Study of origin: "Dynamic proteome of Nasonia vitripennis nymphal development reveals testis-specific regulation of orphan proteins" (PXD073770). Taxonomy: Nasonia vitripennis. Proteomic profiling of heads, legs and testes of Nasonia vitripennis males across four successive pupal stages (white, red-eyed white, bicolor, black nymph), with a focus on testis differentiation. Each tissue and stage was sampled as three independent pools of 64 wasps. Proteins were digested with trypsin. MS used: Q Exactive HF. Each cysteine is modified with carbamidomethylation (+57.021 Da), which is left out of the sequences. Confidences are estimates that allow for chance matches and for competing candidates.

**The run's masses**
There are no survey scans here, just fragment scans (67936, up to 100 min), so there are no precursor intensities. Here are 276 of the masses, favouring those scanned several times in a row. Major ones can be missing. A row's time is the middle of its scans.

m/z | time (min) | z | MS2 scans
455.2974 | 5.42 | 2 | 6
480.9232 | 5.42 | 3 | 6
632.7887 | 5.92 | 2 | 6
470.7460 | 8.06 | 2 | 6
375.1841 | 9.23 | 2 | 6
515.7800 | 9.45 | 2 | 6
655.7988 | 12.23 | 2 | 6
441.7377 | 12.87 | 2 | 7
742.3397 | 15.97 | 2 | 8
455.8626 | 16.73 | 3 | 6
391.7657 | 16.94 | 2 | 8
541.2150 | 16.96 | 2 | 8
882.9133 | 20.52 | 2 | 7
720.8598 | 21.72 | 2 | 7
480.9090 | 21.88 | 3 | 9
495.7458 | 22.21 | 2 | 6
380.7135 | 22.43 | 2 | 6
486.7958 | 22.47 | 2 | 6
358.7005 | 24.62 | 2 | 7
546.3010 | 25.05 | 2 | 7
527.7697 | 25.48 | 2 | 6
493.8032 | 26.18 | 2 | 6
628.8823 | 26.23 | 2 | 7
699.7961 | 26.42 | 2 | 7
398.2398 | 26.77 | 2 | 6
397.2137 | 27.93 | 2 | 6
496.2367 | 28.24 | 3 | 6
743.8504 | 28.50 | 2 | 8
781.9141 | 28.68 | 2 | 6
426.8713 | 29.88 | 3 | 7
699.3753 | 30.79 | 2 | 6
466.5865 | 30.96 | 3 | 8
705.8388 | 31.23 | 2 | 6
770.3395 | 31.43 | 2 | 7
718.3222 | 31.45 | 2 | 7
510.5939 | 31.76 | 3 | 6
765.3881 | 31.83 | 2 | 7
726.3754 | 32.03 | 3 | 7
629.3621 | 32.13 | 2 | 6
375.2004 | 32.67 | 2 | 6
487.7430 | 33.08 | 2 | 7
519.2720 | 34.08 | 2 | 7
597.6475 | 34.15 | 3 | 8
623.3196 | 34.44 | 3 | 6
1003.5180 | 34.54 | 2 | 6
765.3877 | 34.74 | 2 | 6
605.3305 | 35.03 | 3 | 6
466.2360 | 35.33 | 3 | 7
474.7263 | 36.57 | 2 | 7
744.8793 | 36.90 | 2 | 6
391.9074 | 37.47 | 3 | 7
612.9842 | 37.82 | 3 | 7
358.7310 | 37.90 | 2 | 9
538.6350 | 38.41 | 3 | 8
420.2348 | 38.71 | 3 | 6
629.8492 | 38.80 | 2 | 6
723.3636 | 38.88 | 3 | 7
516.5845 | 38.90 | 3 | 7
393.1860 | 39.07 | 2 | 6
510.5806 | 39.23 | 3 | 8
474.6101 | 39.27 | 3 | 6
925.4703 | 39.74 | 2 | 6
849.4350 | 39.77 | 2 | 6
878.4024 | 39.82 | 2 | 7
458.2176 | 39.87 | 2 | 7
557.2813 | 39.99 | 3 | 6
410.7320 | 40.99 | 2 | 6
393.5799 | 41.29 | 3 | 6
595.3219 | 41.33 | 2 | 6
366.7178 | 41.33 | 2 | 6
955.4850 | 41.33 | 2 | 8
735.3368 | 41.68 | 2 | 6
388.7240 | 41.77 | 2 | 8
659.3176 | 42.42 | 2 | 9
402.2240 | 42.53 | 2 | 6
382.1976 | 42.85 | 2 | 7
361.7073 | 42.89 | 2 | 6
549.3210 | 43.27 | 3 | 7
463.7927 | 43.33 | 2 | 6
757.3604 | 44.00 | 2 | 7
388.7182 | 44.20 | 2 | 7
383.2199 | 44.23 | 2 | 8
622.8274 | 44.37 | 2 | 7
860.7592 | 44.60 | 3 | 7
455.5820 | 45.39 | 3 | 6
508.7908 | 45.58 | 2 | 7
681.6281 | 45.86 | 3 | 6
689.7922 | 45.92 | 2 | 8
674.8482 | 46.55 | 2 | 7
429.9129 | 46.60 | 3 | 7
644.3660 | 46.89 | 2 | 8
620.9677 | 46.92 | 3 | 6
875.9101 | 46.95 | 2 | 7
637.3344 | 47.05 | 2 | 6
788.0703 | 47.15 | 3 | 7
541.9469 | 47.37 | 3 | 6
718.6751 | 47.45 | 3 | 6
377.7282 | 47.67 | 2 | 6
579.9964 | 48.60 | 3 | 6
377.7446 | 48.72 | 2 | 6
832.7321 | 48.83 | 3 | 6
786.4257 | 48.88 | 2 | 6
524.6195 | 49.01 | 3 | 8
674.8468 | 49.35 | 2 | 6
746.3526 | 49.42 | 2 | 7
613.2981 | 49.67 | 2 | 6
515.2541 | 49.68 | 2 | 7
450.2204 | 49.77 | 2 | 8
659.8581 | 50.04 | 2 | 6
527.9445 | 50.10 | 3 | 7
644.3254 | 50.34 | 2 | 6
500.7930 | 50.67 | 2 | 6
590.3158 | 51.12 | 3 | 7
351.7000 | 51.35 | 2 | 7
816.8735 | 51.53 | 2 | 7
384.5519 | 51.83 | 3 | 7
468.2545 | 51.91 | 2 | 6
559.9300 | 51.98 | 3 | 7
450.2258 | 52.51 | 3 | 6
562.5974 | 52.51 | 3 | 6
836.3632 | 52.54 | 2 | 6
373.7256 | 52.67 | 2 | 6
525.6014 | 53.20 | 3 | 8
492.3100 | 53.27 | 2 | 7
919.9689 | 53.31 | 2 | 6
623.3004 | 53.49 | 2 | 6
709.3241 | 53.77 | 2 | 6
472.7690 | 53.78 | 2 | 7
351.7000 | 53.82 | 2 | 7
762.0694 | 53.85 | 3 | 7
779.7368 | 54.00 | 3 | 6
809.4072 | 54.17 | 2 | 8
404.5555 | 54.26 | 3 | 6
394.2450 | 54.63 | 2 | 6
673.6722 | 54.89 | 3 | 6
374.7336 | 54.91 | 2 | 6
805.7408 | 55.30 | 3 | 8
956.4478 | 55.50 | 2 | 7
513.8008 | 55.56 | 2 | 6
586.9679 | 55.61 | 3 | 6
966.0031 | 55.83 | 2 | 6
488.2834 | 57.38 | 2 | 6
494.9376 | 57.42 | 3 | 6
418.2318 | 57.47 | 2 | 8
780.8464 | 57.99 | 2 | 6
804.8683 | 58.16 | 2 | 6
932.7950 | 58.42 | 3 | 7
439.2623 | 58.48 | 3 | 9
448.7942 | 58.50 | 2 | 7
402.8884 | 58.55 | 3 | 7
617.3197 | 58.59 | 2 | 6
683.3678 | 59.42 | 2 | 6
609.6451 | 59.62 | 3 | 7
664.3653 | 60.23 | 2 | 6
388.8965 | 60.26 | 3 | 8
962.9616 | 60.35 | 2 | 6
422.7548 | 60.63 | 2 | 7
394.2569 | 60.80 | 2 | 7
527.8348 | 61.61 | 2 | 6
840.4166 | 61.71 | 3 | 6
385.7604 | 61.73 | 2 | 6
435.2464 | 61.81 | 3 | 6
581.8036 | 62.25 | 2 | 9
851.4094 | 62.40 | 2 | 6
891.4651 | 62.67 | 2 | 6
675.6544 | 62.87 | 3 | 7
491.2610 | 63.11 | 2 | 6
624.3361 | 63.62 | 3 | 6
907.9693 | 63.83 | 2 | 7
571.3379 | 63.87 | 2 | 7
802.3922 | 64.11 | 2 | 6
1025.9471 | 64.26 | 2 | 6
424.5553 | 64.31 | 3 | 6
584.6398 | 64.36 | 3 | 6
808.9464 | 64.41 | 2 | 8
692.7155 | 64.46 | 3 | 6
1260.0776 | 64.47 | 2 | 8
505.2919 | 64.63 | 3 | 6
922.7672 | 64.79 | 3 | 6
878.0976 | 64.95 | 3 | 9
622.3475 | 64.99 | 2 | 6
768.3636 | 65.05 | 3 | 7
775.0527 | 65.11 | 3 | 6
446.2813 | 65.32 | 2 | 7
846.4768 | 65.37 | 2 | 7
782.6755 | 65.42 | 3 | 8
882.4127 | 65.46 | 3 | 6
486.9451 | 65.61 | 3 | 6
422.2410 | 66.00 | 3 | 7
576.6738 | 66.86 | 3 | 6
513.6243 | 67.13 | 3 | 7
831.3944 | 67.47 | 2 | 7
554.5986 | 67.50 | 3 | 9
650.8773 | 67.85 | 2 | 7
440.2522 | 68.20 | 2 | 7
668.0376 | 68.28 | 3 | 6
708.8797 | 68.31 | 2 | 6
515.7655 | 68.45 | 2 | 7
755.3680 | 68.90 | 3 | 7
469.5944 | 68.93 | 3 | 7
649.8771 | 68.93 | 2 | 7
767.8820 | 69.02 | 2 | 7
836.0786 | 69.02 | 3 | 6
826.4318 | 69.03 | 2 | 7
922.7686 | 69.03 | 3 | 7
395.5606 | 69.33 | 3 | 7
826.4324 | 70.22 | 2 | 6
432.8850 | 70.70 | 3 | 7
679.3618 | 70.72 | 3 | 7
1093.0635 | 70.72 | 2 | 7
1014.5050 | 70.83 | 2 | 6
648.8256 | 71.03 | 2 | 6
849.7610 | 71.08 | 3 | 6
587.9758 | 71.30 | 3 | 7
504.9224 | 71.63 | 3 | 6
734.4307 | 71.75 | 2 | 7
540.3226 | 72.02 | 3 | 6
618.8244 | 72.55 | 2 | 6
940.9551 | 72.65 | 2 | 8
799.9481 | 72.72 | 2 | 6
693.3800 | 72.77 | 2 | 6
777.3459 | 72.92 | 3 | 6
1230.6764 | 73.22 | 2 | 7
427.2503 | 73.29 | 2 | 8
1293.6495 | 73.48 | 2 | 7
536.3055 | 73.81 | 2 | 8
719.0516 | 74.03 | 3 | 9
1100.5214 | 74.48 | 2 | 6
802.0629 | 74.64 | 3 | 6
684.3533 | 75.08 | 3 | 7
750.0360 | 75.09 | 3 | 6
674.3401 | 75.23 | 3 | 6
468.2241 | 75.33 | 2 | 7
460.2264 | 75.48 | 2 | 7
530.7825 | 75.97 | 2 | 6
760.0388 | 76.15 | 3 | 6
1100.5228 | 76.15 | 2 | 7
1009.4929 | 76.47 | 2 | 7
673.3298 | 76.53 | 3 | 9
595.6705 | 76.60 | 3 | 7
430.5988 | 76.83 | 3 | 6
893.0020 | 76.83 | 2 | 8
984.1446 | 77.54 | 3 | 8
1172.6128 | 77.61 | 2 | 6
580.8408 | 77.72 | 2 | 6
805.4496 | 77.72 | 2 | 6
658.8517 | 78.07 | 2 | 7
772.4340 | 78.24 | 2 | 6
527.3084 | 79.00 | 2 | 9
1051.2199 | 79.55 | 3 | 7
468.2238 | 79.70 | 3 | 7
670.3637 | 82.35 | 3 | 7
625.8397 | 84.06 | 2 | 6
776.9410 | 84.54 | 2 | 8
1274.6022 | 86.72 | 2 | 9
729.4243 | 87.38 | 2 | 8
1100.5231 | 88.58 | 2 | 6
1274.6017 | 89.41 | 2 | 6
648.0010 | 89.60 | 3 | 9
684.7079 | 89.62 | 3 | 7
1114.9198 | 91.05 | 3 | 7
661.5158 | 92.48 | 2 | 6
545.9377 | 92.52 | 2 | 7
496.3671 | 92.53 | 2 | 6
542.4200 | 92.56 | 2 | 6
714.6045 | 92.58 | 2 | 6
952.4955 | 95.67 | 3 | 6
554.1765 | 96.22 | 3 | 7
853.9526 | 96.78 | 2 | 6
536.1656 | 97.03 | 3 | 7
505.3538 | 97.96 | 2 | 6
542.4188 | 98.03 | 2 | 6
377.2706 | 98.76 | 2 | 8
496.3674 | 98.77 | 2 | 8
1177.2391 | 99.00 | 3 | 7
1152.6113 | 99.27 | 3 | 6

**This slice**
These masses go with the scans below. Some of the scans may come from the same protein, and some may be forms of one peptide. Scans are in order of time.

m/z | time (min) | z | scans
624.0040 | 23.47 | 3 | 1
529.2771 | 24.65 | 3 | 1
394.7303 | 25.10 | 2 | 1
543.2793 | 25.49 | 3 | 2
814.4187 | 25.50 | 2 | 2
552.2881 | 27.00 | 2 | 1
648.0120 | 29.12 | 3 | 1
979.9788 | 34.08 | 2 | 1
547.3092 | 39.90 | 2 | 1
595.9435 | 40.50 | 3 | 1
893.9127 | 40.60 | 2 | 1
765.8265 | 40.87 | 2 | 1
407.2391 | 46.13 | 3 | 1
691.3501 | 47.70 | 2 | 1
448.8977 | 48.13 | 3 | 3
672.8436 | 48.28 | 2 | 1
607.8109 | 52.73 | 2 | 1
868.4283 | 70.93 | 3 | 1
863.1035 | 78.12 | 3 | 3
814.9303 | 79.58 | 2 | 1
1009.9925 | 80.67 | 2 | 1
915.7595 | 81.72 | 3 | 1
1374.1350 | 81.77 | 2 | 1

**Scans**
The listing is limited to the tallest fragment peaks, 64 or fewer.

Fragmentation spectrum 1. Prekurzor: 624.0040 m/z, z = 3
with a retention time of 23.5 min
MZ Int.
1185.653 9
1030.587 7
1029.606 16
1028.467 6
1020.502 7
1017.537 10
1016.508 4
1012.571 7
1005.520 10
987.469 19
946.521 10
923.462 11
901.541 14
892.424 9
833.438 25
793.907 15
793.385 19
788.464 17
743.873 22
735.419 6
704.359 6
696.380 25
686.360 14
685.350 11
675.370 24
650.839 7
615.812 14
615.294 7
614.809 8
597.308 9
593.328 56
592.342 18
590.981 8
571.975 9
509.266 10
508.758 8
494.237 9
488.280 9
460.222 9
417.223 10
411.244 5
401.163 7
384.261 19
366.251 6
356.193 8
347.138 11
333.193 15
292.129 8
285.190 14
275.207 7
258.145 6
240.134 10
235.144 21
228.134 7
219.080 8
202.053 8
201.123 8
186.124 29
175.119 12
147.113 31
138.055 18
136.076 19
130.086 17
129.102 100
Annotation: 129.102 -> a2, 130.086 -> y1-17, 147.113 -> y1, 186.124 -> int GK, 240.134 -> int PAA, 285.190 -> b3, 366.251 -> b4-18, 384.261 -> b4, 401.163 -> int VDAD, 417.223 -> y8(2+), 488.280 -> y5, 571.975 -> y17(3+), 590.981 -> y18(3+), 593.328 -> y12(2+), 650.839 -> y13(2+), 685.350 -> b7, 686.360 -> y14(2+), 696.380 -> y7, 743.873 -> y15(2+), 833.438 -> y8, 946.521 -> y9, 1185.653 -> y12
Interpretation: VGKVDADPAAIHAHGNGLK, near certain
Probable co-eluting peptide: AM(ox)QLIAEAEKK (2+, m/z 624.34): 219.080 -> b2, 275.207 -> y2, 347.138 -> b3, 460.222 -> b4, 675.370 -> y6, 901.541 -> y8

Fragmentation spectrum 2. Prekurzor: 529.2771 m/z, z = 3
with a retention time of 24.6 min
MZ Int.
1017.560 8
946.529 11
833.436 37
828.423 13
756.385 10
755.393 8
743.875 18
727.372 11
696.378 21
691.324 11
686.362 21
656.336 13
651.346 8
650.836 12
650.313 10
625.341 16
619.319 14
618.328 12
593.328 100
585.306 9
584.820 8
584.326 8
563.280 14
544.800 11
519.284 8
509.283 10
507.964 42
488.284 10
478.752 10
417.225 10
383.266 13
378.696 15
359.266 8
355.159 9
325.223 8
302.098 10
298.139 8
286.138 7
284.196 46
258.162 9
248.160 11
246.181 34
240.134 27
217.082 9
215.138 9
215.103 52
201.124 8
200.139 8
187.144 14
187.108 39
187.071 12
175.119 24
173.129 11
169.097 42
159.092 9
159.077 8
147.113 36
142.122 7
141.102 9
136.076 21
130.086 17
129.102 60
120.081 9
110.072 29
Compared with scan 1, this peptide measures about 284.18 Da lighter. Recurring here: that scan's y7, y8, y8(2+), y9, y12(2+), y13(2+), y14(2+) and y15(2+).
Annotation: 110.072 -> imm. H, 129.102 -> y1-18, 130.086 -> y1-17, 141.102 -> int PA-28, 147.113 -> y1, 159.077 -> int DA-28, 169.097 -> int PA, 187.071 -> int DA, 187.108 -> a2, 215.103 -> b2, 240.134 -> int PAA, 286.138 -> b3, 302.098 -> int DAD, 355.159 -> int ADPA, 417.225 -> y8(2+), 488.284 -> y5, 509.283 -> y10(2+), 544.800 -> y11(2+), 584.820 -> y12-17(2+), 593.328 -> y12(2+), 625.341 -> y6, 650.836 -> y13(2+), 686.362 -> y14(2+), 696.378 -> y7, 743.875 -> y15(2+), 833.436 -> y8, 946.529 -> y9, 1017.560 -> y10
Interpretation: VDADPAAIHAHGNGLK, very likely

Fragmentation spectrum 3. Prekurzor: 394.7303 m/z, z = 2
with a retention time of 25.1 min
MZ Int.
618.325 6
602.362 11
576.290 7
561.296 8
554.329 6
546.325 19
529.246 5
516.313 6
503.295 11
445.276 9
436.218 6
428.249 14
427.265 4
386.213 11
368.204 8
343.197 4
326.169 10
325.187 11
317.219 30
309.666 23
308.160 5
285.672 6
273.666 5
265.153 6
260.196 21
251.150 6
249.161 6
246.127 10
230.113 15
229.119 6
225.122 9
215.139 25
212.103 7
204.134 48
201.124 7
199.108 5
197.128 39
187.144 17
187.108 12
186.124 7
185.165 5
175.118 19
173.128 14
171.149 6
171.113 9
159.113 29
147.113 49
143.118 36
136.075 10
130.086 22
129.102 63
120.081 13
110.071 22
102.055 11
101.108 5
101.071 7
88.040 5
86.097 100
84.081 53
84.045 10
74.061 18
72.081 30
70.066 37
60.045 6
Annotation: 74.061 -> imm. T, 84.045 -> imm. E-18, 84.081 -> imm. K-17, 86.097 -> imm. L/I, 101.071 -> imm. Q, 101.108 -> imm. K, 102.055 -> a1, 129.102 -> y1-18, 130.086 -> y1-17, 147.113 -> y1, 186.124 -> y2-18, 187.108 -> y2-17, 204.134 -> y2, 215.139 -> a2, 225.122 -> b2-18, 265.153 -> y5-17(2+), 273.666 -> y5(2+), 317.219 -> y3, 325.187 -> int LTQ-18, 326.169 -> b3-18, 343.197 -> int LTQ, 386.213 -> parent-17(2+), 427.265 -> y4-18, 428.249 -> y4-17, 445.276 -> y4, 546.325 -> y5
Interpretation: ELTQLGK, very likely or KVDEGLK, long shot
More than one sequence is compatible with the scan.

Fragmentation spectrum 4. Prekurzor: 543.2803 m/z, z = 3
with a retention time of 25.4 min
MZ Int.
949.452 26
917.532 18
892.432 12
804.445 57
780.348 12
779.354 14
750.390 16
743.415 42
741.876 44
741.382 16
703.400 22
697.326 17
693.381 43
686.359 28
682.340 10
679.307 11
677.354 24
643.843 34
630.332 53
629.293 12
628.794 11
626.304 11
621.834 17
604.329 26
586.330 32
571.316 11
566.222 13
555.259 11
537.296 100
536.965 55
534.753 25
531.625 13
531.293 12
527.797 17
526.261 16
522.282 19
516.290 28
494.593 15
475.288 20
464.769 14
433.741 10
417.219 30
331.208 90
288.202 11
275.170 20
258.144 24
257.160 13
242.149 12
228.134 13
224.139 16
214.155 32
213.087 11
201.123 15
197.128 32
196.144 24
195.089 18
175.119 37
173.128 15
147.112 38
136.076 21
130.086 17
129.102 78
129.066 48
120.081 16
Annotation: 129.066 -> b2, 129.102 -> y1-18, 130.086 -> y1-17, 147.112 -> y1, 257.160 -> y2-18, 258.144 -> y2-17, 275.170 -> y2, 475.288 -> y4, 527.797 -> y9(2+), 571.316 -> y10(2+), 604.329 -> y5, 621.834 -> y11(2+), 677.354 -> y12-18(2+), 686.359 -> y12(2+), 703.400 -> y6, 741.382 -> y13-18(2+), 741.876 -> y13-17(2+), 750.390 -> y13(2+), 804.445 -> y7, 917.532 -> y8
Interpretation: GAQETSHITVETVQK, near certain
Probable co-eluting peptide: QLVDKDGKLNVQNR (3+, m/z 542.97): 175.119 -> y1, 242.149 -> b2, 417.219 -> y3, 516.290 -> y4, 630.332 -> y5, 743.415 -> y6

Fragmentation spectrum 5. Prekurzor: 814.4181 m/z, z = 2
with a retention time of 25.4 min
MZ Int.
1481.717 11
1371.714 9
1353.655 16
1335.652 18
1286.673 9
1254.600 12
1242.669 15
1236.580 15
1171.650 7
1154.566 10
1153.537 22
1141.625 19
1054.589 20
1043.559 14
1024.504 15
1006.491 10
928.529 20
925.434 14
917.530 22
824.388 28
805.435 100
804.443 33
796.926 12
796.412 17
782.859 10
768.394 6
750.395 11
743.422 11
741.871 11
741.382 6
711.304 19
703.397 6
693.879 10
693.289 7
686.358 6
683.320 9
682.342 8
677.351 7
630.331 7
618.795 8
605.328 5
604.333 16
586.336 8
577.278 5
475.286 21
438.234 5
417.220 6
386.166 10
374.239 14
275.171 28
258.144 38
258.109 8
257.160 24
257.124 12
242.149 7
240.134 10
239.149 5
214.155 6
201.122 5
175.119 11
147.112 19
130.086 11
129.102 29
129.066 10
The same neutral mass as scan 4, at another charge and at about the same time. Shared peaks include that scan's y2, y4, y5, y6, y7, y8, y12(2+) and y13(2+).
Annotation: 129.066 -> b2, 129.102 -> y1-18, 130.086 -> y1-17, 147.112 -> y1, 201.122 -> int TV, 257.124 -> b3, 257.160 -> y2-18, 258.109 -> int QE, 258.144 -> y2-17, 275.171 -> y2, 374.239 -> y3, 386.166 -> b4, 475.286 -> y4, 577.278 -> b11(2+), 604.333 -> y5, 618.795 -> b12-18(2+), 677.351 -> y12-18(2+), 686.358 -> y12(2+), 693.289 -> b7-18, 703.397 -> y6, 711.304 -> b7, 741.382 -> y13-18(2+), 741.871 -> y13-17(2+), 750.395 -> y13(2+), 804.443 -> y7, 824.388 -> b8, 917.530 -> y8, 925.434 -> b9, 1006.491 -> b10-18, 1024.504 -> b10, 1054.589 -> y9, 1141.625 -> y10, 1153.537 -> b11, 1236.580 -> b12-18, 1242.669 -> y11, 1254.600 -> b12, 1335.652 -> b13-18, 1353.655 -> b13, 1371.714 -> y12, 1481.717 -> b14
Interpretation: GAQETSHITVETVQK, near certain

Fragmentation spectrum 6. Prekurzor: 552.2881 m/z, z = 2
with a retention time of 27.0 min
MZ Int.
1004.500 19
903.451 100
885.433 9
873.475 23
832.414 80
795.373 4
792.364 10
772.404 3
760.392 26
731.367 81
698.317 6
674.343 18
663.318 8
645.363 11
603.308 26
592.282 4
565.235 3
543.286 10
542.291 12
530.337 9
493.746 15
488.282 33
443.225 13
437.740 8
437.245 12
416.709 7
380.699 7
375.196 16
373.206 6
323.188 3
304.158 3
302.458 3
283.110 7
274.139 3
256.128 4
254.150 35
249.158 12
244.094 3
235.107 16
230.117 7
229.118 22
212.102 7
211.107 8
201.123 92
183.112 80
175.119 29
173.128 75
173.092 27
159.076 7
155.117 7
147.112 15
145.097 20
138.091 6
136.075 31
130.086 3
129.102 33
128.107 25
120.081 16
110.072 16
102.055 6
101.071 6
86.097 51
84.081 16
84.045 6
Annotation: 84.045 -> imm. E-18, 86.097 -> imm. L/I, 102.055 -> imm. E, 145.097 -> int TA-28, 159.076 -> int TG, 173.092 -> int TA, 173.128 -> a2, 175.119 -> y1, 183.112 -> b2-18, 201.123 -> b2, 229.118 -> int DL, 244.094 -> int GAD, 254.150 -> b3-18, 256.128 -> int TAT-18, 274.139 -> int TAT, 304.158 -> y2, 373.206 -> b4, 375.196 -> y3, 416.709 -> y8(2+), 443.225 -> y9-18(2+), 488.282 -> y4, 493.746 -> y10-18(2+), 543.286 -> parent-18(2+), 603.308 -> y5, 674.343 -> y6, 731.367 -> y7, 832.414 -> y8, 885.433 -> y9-18, 903.451 -> y9, 1004.500 -> y10
Interpretation: VTATGADLAER, near certain

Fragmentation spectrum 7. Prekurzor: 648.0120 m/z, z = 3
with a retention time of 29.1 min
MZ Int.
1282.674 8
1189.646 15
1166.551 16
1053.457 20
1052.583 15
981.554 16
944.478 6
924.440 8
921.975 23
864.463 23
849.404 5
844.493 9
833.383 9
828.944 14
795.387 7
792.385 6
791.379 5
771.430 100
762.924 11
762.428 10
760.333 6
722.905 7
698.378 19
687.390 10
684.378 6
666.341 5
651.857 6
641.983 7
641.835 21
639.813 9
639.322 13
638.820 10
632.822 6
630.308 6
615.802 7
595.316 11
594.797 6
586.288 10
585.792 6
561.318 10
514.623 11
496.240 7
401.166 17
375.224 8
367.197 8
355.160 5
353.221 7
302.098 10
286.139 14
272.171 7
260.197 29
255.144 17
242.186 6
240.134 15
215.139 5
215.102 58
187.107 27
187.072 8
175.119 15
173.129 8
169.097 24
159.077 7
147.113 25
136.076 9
Against scan 2, the neutral mass is about 356.20 Da heavier. The peaks in common include scan 2's b2, b3 and y1. Moved by the same mass, divided by the ion's charge: that scan's y5 to 844.493 (y8 here), y6 to 981.554 (y9 here), y7 to 1052.583 (y10 here), y8 to 1189.646 (y11 here), y10(2+) to 687.390 (y13(2+) here).
Annotation: 147.113 -> y1, 159.077 -> int DA-28, 169.097 -> int PA, 187.072 -> int DA, 187.107 -> a2, 215.102 -> b2, 240.134 -> int PAA, 242.186 -> y2-18, 260.197 -> y2, 286.139 -> b3, 302.098 -> int DAD, 353.221 -> int PAAI, 355.160 -> int ADPA, 375.224 -> y3, 401.166 -> b4, 561.318 -> int PAAIHA, 687.390 -> y13(2+), 722.905 -> y14(2+), 762.428 -> y15-18(2+), 762.924 -> y15-17(2+), 771.430 -> y15(2+), 828.944 -> y16(2+), 844.493 -> y8, 864.463 -> y17(2+), 921.975 -> y18(2+), 981.554 -> y9, 1052.583 -> y10, 1189.646 -> y11
Interpretation: VDADPAAIHAHGNGLKDIK, near certain

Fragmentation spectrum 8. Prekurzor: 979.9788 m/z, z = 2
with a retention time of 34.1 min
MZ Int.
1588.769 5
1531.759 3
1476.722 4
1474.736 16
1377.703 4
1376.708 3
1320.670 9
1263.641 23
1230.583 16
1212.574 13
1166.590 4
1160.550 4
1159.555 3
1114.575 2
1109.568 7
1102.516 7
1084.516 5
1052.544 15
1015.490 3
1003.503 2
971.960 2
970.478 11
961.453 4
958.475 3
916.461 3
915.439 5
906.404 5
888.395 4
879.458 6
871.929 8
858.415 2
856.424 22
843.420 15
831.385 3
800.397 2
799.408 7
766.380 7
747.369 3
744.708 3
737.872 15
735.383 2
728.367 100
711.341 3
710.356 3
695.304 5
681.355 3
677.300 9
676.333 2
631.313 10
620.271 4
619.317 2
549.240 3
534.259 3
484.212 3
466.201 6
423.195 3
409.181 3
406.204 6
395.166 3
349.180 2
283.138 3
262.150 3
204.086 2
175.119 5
Annotation: nothing assigned
Interpretation: unknown
Several fragments fit a peptide of similar m/z: GASGPGGPGGPGGPVGAPPGAGSSR (2+, m/z 979.47): 175.119 -> y1, 262.150 -> y2, 349.180 -> y3, 406.204 -> y4, 484.212 -> b7, 534.259 -> y6, 631.313 -> y7, 728.367 -> y8, 799.408 -> y9, 856.424 -> y10, 906.404 -> b13, 1052.544 -> y12, 1109.568 -> y13, 1159.555 -> b16, 1166.590 -> y14, 1230.583 -> b17, 1263.641 -> y15, 1320.670 -> y16, 1474.736 -> y18, 1531.759 -> y19

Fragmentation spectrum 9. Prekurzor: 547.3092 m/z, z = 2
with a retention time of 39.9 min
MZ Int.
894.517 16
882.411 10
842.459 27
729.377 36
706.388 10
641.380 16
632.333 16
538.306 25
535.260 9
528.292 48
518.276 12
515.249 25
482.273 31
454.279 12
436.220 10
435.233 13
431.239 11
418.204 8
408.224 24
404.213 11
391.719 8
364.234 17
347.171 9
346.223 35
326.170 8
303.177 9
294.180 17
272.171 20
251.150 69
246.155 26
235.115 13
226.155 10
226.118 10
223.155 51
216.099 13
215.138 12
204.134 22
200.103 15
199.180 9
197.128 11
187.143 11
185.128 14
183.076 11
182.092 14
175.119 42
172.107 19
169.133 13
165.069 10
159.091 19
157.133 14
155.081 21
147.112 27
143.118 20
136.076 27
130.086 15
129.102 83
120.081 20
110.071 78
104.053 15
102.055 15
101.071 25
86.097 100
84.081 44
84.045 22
Annotation: 84.045 -> imm. Q-17, 84.081 -> imm. K-17, 86.097 -> imm. L/I, 101.071 -> a1, 110.071 -> imm. H, 120.081 -> imm. F, 129.102 -> y1-18, 130.086 -> y1-17, 147.112 -> y1, 172.107 -> a2, 182.092 -> b2-18, 183.076 -> b2-17, 200.103 -> b2, 226.118 -> int AGP, 294.180 -> y2, 391.719 -> b8-18(2+), 431.239 -> y3, 435.233 -> b5-18, 436.220 -> b5-17, 528.292 -> y4, 538.306 -> parent-18(2+), 641.380 -> y5, 894.517 -> y8
Interpretation: QAGPVLPHFK, near certain

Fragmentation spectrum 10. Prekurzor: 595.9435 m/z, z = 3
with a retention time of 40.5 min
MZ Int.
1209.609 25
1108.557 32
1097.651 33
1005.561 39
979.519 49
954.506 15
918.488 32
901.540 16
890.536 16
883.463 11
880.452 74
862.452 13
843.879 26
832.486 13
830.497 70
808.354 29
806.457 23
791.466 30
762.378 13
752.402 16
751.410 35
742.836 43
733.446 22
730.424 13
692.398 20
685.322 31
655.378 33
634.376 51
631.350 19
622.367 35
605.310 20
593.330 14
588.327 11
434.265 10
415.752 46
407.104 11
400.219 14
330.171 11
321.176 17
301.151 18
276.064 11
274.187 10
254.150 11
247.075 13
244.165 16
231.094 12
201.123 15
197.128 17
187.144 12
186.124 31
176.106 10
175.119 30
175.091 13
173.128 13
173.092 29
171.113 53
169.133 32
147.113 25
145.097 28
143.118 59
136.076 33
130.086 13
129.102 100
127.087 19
Annotation: 136.076 -> imm. Y, 143.118 -> a2, 171.113 -> b2, 175.119 -> y1, 274.187 -> y2, 407.104 -> int MDC, 605.310 -> y10(2+), 622.367 -> y5, 685.322 -> y11(2+), 742.836 -> y12(2+), 751.410 -> y6, 808.354 -> y13(2+), 843.879 -> y14(2+), 880.452 -> y7, 979.519 -> y8, 1108.557 -> y9, 1209.609 -> y10
Interpretation: VAMDCTEVEEGYKVR, near certain
Probable co-eluting peptide: ATGQSNKPVAPVSLISSK (3+, m/z 595.33): 147.113 -> y1, 173.092 -> b2, 321.176 -> y3, 634.376 -> y6, 733.446 -> y7, 830.497 -> y8, 883.463 -> b9, 901.540 -> y9, 954.506 -> b10, 1097.651 -> y11

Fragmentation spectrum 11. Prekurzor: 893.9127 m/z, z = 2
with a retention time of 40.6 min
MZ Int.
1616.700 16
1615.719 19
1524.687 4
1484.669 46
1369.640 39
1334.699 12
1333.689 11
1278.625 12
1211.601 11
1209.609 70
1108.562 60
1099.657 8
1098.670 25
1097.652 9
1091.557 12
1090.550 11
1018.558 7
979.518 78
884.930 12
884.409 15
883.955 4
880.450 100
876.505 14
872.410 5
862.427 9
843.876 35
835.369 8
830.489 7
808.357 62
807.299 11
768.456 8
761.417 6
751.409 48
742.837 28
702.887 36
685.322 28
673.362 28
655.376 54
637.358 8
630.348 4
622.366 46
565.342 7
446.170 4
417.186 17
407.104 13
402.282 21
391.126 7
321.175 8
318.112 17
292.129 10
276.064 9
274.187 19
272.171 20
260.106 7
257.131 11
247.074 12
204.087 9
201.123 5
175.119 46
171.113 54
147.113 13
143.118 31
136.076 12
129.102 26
Annotation: 136.076 -> imm. Y, 143.118 -> a2, 171.113 -> b2, 175.119 -> y1, 247.074 -> int MD, 274.187 -> y2, 276.064 -> int DC, 318.112 -> int AMD, 391.126 -> int CTE, 402.282 -> y3, 407.104 -> int MDC, 565.342 -> y4, 622.366 -> y5, 685.322 -> y11(2+), 742.837 -> y12(2+), 751.409 -> y6, 807.299 -> b7, 808.357 -> y13(2+), 835.369 -> y14-17(2+), 843.876 -> y14(2+), 880.450 -> y7, 884.409 -> parent-18(2+), 979.518 -> y8, 1090.550 -> y9-18, 1091.557 -> y9-18 isotope, 1108.562 -> y9, 1209.609 -> y10, 1369.640 -> y11, 1484.669 -> y12, 1615.719 -> y13
Interpretation: VAMDCTEVEEGYKVR at M+1, near certain

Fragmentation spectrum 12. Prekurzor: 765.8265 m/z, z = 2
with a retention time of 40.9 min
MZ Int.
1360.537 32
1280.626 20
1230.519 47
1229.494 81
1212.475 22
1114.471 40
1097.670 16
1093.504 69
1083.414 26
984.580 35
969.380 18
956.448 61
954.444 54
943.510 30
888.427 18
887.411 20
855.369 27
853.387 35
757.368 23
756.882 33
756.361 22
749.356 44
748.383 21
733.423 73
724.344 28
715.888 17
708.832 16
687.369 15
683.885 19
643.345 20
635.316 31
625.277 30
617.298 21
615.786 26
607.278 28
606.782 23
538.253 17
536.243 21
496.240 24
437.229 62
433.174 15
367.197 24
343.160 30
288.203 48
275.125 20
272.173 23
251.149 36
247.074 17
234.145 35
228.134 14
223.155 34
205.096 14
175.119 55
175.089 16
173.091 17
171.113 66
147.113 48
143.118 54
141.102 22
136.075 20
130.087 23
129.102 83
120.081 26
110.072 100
Against scan 10, this peptide measures about 255.17 Da lighter. Shared peaks include scan 10's b2. Shifted by that mass: scan 10's y5 to 367.197 (y3 here), y6 to 496.240 (y4 here), y7 to 625.277 (y5 here), y8 to 724.344 (y6 here), y9 to 853.387 (y7 here).
Annotation: 129.102 -> y1-18, 130.087 -> y1-17, 136.075 -> imm. Y, 143.118 -> a2, 147.113 -> y1, 171.113 -> b2, 367.197 -> y3, 496.240 -> y4, 607.278 -> y5-18, 625.277 -> y5, 724.344 -> y6, 853.387 -> y7, 954.444 -> y8, 1114.471 -> y9, 1212.475 -> y10-17, 1229.494 -> y10, 1360.537 -> y11
Interpretation: VAMDCTEVEEGYK, near certain

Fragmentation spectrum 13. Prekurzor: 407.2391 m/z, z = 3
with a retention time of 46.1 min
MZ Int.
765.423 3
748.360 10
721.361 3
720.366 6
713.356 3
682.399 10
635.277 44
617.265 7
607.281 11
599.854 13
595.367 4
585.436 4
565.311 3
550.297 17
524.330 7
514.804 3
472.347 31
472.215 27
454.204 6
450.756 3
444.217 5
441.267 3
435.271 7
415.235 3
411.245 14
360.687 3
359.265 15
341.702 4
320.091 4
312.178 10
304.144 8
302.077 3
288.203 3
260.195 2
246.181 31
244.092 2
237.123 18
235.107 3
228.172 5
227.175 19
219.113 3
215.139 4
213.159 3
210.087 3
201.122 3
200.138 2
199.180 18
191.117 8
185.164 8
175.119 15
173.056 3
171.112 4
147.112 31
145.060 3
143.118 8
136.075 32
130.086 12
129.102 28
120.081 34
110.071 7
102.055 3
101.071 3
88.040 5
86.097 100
Annotation: 86.097 -> imm. L/I, 102.055 -> a1, 129.102 -> y1-18, 130.086 -> y1-17, 136.075 -> imm. Y, 147.112 -> y1, 185.164 -> int IV-28, 199.180 -> int IL-28, 213.159 -> int IV, 227.175 -> int IL, 228.172 -> y2-18, 246.181 -> y2, 359.265 -> y3, 444.217 -> a4, 454.204 -> b4-18, 472.215 -> b4, 472.347 -> y4, 585.436 -> y5, 607.281 -> a5, 617.265 -> b5-18, 635.277 -> b5, 720.366 -> a6, 748.360 -> b6
Interpretation: ERGEYILIVK, near certain

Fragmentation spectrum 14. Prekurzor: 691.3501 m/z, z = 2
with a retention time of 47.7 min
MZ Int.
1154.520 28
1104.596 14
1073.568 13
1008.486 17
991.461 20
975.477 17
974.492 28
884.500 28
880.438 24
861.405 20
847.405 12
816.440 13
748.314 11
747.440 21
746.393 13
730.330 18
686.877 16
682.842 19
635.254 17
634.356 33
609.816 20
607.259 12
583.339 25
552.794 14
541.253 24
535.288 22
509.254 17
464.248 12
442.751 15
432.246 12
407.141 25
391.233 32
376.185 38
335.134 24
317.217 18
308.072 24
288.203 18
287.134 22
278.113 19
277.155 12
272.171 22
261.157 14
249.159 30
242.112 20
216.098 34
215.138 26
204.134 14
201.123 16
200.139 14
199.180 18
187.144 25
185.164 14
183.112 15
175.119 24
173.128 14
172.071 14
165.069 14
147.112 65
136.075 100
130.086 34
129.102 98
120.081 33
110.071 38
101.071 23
Annotation: 110.071 -> imm. H, 120.081 -> imm. F, 129.102 -> y1-18, 130.086 -> y1-17, 136.075 -> imm. Y, 147.112 -> y1, 172.071 -> int NG, 242.112 -> int GSP, 277.155 -> y2-17, 278.113 -> b2, 335.134 -> b3, 391.233 -> y3, 442.751 -> y8(2+), 535.288 -> y5, 552.794 -> y10(2+), 607.259 -> a5, 609.816 -> y11(2+), 634.356 -> y6, 635.254 -> b5, 682.842 -> parent-17(2+), 730.330 -> b6-18, 747.440 -> y7, 847.405 -> b7, 884.500 -> y8, 991.461 -> b9
Interpretation: YNGYHIVGSPFK, near certain

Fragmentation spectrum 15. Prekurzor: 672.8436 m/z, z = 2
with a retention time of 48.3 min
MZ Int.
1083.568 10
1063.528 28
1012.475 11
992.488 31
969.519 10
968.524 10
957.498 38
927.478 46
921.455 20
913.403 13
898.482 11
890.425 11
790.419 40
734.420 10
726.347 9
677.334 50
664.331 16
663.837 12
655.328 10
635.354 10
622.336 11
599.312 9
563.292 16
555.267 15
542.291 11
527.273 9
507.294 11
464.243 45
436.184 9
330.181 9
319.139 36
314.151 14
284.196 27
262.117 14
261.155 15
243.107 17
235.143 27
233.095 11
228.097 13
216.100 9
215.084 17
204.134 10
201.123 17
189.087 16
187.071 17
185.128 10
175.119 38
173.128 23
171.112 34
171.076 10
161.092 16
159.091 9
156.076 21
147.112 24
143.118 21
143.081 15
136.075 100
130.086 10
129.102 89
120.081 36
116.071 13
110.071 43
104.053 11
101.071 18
Annotation: 110.071 -> imm. H, 120.081 -> imm. F, 175.119 -> y1, 262.117 -> b2, 319.139 -> b3, 464.243 -> y8(2+), 527.273 -> a5, 542.291 -> y10(2+), 555.267 -> b5, 563.292 -> y5, 599.312 -> y11(2+), 663.837 -> parent-18(2+), 664.331 -> parent-17(2+), 677.334 -> y6, 790.419 -> y7, 927.478 -> y8, 1083.568 -> y10
Interpretation: FNGVHINGSPFR, near certain

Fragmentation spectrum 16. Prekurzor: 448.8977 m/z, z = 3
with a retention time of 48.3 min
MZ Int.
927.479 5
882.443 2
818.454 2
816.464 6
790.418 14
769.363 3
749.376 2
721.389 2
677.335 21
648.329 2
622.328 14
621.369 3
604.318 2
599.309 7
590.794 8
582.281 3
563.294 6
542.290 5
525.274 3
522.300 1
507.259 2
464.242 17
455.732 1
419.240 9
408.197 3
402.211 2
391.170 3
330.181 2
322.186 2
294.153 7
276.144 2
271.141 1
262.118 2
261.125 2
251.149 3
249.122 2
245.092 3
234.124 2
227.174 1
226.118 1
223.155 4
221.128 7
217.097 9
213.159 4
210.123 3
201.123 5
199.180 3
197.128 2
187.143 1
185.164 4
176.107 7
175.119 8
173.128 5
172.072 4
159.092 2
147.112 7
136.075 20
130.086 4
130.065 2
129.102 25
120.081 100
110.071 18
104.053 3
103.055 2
Same neutral mass as scan 15, at another charge and at about the same time. Shared peaks include that scan's y1, y5, y6, y7, y8, y8(2+), y10(2+) and y11(2+).
Annotation: 110.071 -> imm. H, 120.081 -> imm. F, 172.072 -> int NG, 175.119 -> y1, 210.123 -> y3(2+), 223.155 -> int HI-28, 234.124 -> a2, 245.092 -> b2-17, 251.149 -> int HI, 262.118 -> b2, 271.141 -> int NGV, 294.153 -> int GVH, 322.186 -> y2, 402.211 -> y3-17, 408.197 -> int NGVH, 419.240 -> y3, 455.732 -> y8-17(2+), 464.242 -> y8(2+), 542.290 -> y10(2+), 563.294 -> y5, 590.794 -> y11-17(2+), 599.309 -> y11(2+), 677.335 -> y6, 790.418 -> y7, 927.479 -> y8
Interpretation: FNGVHINGSPFR, near certain

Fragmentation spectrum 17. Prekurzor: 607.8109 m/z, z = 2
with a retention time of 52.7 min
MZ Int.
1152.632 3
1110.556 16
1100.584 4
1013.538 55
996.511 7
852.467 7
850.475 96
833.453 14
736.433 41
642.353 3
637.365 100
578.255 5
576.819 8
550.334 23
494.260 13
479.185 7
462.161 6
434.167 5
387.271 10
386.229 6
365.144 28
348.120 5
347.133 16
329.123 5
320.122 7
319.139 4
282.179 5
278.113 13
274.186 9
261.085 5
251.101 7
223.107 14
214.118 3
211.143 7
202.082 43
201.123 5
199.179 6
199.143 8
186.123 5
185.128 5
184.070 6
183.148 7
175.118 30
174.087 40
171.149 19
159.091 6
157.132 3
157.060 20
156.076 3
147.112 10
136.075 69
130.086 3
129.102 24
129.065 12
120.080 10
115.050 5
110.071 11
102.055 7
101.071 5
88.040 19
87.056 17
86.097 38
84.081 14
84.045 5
Annotation: 86.097 -> imm. L/I, 87.056 -> a1, 136.075 -> imm. Y, 174.087 -> a2, 175.118 -> y1, 184.070 -> b2-18, 186.123 -> int NV-28, 202.082 -> b2, 214.118 -> int NV, 223.107 -> int SY-28, 251.101 -> int SY, 274.186 -> y2, 278.113 -> int YN, 347.133 -> b3-18, 348.120 -> b3-17, 365.144 -> b3, 387.271 -> y3, 462.161 -> b4-17, 479.185 -> b4, 550.334 -> y4, 578.255 -> b5, 637.365 -> y5, 736.433 -> y6, 833.453 -> y7-17, 850.475 -> y7, 996.511 -> y8-17, 1013.538 -> y8
Interpretation: NSYNVSYLVR, near certain

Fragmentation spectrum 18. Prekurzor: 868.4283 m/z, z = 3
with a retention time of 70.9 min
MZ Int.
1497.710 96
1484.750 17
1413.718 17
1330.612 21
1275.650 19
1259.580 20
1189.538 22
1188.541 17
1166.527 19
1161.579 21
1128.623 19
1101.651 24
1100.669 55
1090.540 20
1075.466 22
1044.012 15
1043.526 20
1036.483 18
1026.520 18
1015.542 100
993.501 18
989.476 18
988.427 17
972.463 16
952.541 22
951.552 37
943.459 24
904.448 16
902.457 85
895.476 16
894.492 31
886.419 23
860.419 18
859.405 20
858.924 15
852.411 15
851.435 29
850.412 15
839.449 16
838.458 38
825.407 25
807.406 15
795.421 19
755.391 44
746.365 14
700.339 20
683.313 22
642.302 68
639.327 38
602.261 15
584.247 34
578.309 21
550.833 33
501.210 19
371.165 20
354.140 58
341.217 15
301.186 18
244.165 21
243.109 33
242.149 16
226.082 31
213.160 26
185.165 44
Annotation: 226.082 -> b2-17, 243.109 -> b2, 244.165 -> y2, 301.186 -> y3, 341.217 -> int NIL, 354.140 -> b3-17, 371.165 -> b3, 501.210 -> b4-17, 602.261 -> b5-17, 642.302 -> y6, 700.339 -> b6-18, 755.391 -> y7, 807.406 -> y15(2+), 838.458 -> y8-64, 886.419 -> b8-17, 902.457 -> y8, 943.459 -> y18(2+), 972.463 -> b9-18, 1015.542 -> y9, 1043.526 -> y20(2+), 1128.623 -> y10, 1413.718 -> y13, 1484.750 -> y14
Interpretation: QNQFTVNASEAGNNILFIGM(ox)HGPK, near certain

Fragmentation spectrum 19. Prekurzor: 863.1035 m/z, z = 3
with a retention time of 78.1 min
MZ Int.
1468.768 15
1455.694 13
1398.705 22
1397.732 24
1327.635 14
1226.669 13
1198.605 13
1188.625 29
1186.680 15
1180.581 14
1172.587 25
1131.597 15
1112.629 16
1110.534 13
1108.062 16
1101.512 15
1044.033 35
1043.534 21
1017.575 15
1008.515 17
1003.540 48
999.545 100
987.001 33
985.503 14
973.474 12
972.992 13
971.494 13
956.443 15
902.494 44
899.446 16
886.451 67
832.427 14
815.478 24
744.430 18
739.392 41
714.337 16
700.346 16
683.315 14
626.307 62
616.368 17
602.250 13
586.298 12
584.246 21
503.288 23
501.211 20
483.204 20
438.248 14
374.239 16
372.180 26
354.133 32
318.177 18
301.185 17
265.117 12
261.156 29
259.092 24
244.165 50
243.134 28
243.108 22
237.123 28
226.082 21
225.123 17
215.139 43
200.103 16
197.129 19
Against scan 18, the neutral mass is about 15.97 Da lighter. The peaks in common include that scan's b2, y2 and y3. Moved by the same mass: that scan's y9 to 999.545, y10 to 1112.629, y13 to 1397.732, y14 to 1468.768.
Annotation: 226.082 -> b2-17, 243.108 -> b2, 244.165 -> y2, 301.185 -> y3, 438.248 -> y4, 501.211 -> b4-17, 602.250 -> b5-17, 626.307 -> y6, 700.346 -> b6-18, 739.392 -> y7, 886.451 -> y8, 999.545 -> y9, 1112.629 -> y10, 1226.669 -> y11, 1397.732 -> y13, 1468.768 -> y14
Interpretation: QNQFTVNASEAGNNILFIGMHGPK, very likely
Probable co-eluting peptide: ELEELGERLEEAGGATSAQIELNK (3+, m/z 862.77): 243.134 -> b2, 261.156 -> y2, 374.239 -> y3, 616.368 -> y5, 902.494 -> y8, 1003.540 -> y9, 1131.597 -> y11, 1188.625 -> y12, 1327.635 -> b11, 1455.694 -> b13

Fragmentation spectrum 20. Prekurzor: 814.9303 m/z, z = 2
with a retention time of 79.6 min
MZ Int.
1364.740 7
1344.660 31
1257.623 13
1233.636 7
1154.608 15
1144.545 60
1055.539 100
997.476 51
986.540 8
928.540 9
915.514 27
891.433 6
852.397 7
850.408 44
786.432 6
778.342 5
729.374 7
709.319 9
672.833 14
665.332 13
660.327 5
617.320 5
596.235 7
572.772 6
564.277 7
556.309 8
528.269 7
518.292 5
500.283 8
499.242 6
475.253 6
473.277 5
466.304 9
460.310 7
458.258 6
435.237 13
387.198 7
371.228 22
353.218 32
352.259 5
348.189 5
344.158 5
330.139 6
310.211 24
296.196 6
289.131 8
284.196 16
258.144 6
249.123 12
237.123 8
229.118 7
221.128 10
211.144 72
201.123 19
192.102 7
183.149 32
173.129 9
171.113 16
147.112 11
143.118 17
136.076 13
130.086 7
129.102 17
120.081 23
Annotation: 129.102 -> y1-18, 130.086 -> y1-17, 136.076 -> imm. Y, 147.112 -> y1, 237.123 -> a2, 310.211 -> int PLV, 344.158 -> b3-18, 460.310 -> y4, 475.253 -> b4, 528.269 -> y9(2+), 556.309 -> b5-18, 596.235 -> int PGDYY, 709.319 -> int PGDYYI, 786.432 -> y6, 1055.539 -> y9, 1154.608 -> y10, 1364.740 -> y12
Interpretation: YTPLVPGDYYISIK, very likely
Probable co-eluting peptide: GLISLFFGQTECKK (2+, m/z 814.43): 171.113 -> b2, 284.196 -> b3, 371.228 -> b4, 435.237 -> y3, 564.277 -> y4, 850.408 -> y7, 997.476 -> y8, 1144.545 -> y9, 1257.623 -> y10, 1344.660 -> y11

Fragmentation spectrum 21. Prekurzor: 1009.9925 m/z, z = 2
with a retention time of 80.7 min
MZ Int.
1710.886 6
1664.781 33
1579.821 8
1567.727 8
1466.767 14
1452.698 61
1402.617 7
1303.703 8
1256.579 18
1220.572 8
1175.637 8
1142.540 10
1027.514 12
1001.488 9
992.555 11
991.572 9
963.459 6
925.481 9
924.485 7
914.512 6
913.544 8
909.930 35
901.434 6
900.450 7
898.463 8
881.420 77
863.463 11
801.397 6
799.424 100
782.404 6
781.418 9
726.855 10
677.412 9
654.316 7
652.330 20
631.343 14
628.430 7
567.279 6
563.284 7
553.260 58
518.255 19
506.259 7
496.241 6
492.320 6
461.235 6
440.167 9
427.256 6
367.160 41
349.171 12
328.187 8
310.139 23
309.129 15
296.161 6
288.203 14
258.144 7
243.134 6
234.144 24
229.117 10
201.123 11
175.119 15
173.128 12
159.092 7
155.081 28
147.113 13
Annotation: 147.113 -> y1, 155.081 -> int GP, 173.128 -> a2, 201.123 -> b2, 229.117 -> int EV, 234.144 -> y2, 258.144 -> b3, 310.139 -> int PPD, 349.171 -> y3, 367.160 -> int GPPD, 496.241 -> y4, 506.259 -> int PPDPV, 553.260 -> y5, 567.279 -> b6, 652.330 -> y6, 726.855 -> y13(2+), 881.420 -> y16(2+), 898.463 -> y8, 909.930 -> y17(2+), 1027.514 -> y9, 1142.540 -> y10, 1220.572 -> b12, 1256.579 -> y11, 1452.698 -> y13, 1567.727 -> y14, 1664.781 -> y15
Interpretation: SIGPPDPVNDEVFVGFDSK, near certain

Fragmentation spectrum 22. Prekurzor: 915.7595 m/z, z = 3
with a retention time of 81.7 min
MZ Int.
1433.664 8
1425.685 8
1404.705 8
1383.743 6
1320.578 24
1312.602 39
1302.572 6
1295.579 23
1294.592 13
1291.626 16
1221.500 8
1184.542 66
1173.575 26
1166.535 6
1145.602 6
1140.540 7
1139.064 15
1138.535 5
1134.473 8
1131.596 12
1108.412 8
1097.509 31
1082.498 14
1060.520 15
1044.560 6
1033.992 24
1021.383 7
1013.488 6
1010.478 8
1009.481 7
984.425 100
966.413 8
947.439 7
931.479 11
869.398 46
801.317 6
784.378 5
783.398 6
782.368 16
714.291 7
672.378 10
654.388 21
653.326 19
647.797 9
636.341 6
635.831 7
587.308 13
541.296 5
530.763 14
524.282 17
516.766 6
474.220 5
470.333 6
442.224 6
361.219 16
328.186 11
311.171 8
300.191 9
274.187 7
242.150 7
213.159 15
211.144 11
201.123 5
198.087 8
Annotation: 201.123 -> int SI, 213.159 -> b2, 242.150 -> int IQ, 274.187 -> y2, 300.191 -> b3, 361.219 -> y3, 524.282 -> y4, 541.296 -> b6, 647.797 -> y11-18(2+), 653.326 -> y5, 654.388 -> b7, 782.368 -> y6, 869.398 -> y7, 966.413 -> y8-18, 984.425 -> y8, 1097.509 -> y9, 1166.535 -> y10-18, 1184.542 -> y10, 1294.592 -> y11-18, 1295.579 -> y11-17, 1302.572 -> b12-18, 1312.602 -> y11, 1320.578 -> b12, 1425.685 -> y12, 1433.664 -> b13
Interpretation: IVSPSGIEDDCFIQSIDSEEYSVR, near certain

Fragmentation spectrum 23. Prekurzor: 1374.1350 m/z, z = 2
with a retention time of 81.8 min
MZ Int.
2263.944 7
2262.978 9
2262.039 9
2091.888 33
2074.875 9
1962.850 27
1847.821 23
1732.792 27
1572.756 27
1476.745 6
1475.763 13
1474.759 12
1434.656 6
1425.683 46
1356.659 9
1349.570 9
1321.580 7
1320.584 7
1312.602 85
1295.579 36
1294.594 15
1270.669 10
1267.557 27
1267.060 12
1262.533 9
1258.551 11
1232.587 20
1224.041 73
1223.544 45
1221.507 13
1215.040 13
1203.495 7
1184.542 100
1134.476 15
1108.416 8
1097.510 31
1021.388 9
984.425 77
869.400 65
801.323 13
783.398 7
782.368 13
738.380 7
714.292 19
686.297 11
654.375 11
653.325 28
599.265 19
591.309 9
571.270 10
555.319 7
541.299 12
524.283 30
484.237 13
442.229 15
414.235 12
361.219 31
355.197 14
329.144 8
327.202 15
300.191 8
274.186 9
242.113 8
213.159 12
Annotation: 213.159 -> b2, 242.113 -> int PSG, 274.186 -> y2, 300.191 -> b3, 329.144 -> int SPSG, 355.197 -> int PSGI, 361.219 -> y3, 484.237 -> int PSGIE, 524.283 -> y4, 541.299 -> b6, 599.265 -> int PSGIED, 653.325 -> y5, 654.375 -> b7, 782.368 -> y6, 869.400 -> y7, 984.425 -> y8, 1097.510 -> y9, 1184.542 -> y10, 1215.040 -> y21-17(2+), 1223.544 -> y21(2+), 1224.041 -> y21(2+) isotope, 1258.551 -> y22-17(2+), 1267.060 -> y22(2+), 1267.557 -> y22(2+) isotope, 1294.594 -> y11-18, 1295.579 -> y11-17, 1312.602 -> y11, 1320.584 -> b12, 1321.580 -> b12 isotope, 1425.683 -> y12, 1572.756 -> y13, 1732.792 -> y14, 1847.821 -> y15, 1962.850 -> y16, 2074.875 -> y17-17, 2091.888 -> y17
Interpretation: IVSPSGIEDDCFIQSIDSEEYSVR at M+2, near certain

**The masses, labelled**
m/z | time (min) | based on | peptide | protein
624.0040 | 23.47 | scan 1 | VGKVDADPAAIHAHGNGLK | Calponin-homology (CH) domain-containing protein (A0A7M7LQ93)
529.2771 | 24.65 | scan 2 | VDADPAAIHAHGNGLK | Calponin-homology (CH) domain-containing protein (A0A7M7LQ93)
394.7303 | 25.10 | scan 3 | ELTQLGK | -
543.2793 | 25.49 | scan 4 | GAQETSHITVETVQK | Calponin-homology (CH) domain-containing protein (A0A7M7LQ93)
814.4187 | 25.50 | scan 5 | GAQETSHITVETVQK | Calponin-homology (CH) domain-containing protein (A0A7M7LQ93)
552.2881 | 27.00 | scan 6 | VTATGADLAER | Calponin-homology (CH) domain-containing protein (A0A7M7LQ93)
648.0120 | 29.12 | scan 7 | VDADPAAIHAHGNGLKDIK | Calponin-homology (CH) domain-containing protein (A0A7M7LQ93)
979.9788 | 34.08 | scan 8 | not assigned | -
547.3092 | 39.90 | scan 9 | QAGPVLPHFK | Calponin-homology (CH) domain-containing protein (A0A7M7LQ93)
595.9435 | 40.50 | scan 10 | VAMDCTEVEEGYKVR | Calponin-homology (CH) domain-containing protein (A0A7M7LQ93)
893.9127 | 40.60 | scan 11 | VAMDCTEVEEGYKVR at M+1 | Calponin-homology (CH) domain-containing protein (A0A7M7LQ93)
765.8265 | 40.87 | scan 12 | VAMDCTEVEEGYK | Calponin-homology (CH) domain-containing protein (A0A7M7LQ93)
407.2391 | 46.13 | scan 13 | ERGEYILIVK | Calponin-homology (CH) domain-containing protein (A0A7M7LQ93)
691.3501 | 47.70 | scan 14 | YNGYHIVGSPFK | Calponin-homology (CH) domain-containing protein (A0A7M7LQ93)
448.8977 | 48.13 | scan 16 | FNGVHINGSPFR | Calponin-homology (CH) domain-containing protein (A0A7M7LQ93)
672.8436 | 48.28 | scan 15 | FNGVHINGSPFR | Calponin-homology (CH) domain-containing protein (A0A7M7LQ93)
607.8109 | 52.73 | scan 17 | NSYNVSYLVR | Calponin-homology (CH) domain-containing protein (A0A7M7LQ93)
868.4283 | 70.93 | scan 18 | QNQFTVNASEAGNNILFIGM(ox)HGPK | Calponin-homology (CH) domain-containing protein (A0A7M7LQ93)
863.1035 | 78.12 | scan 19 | QNQFTVNASEAGNNILFIGMHGPK | Calponin-homology (CH) domain-containing protein (A0A7M7LQ93)
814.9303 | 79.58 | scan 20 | YTPLVPGDYYISIK | Calponin-homology (CH) domain-containing protein (A0A7M7LQ93)
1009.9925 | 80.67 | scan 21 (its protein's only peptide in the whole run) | SIGPPDPVNDEVFVGFDSK | Small ribosomal subunit protein uS5m (A0A7M7J1X6) (rests on one peptide)
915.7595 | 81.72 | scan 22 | IVSPSGIEDDCFIQSIDSEEYSVR | Calponin-homology (CH) domain-containing protein (A0A7M7LQ93)
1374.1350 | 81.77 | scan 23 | IVSPSGIEDDCFIQSIDSEEYSVR at M+2 | Calponin-homology (CH) domain-containing protein (A0A7M7LQ93)

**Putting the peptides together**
- Scans 1, 2, 4, 5, 6, 7, 9, 10, 11, 12, 13, 14, 15, 16, 17, 18, 19, 20, 22 and 23: 15 peptides of Calponin-homology (CH) domain-containing protein (A0A7M7LQ93). These scans cover residues 1967-1990, 2005-2016, 2019-2040, 2069-2135, 2141-2150, 2171-2194 and 2208-2227 of its 2242 residues.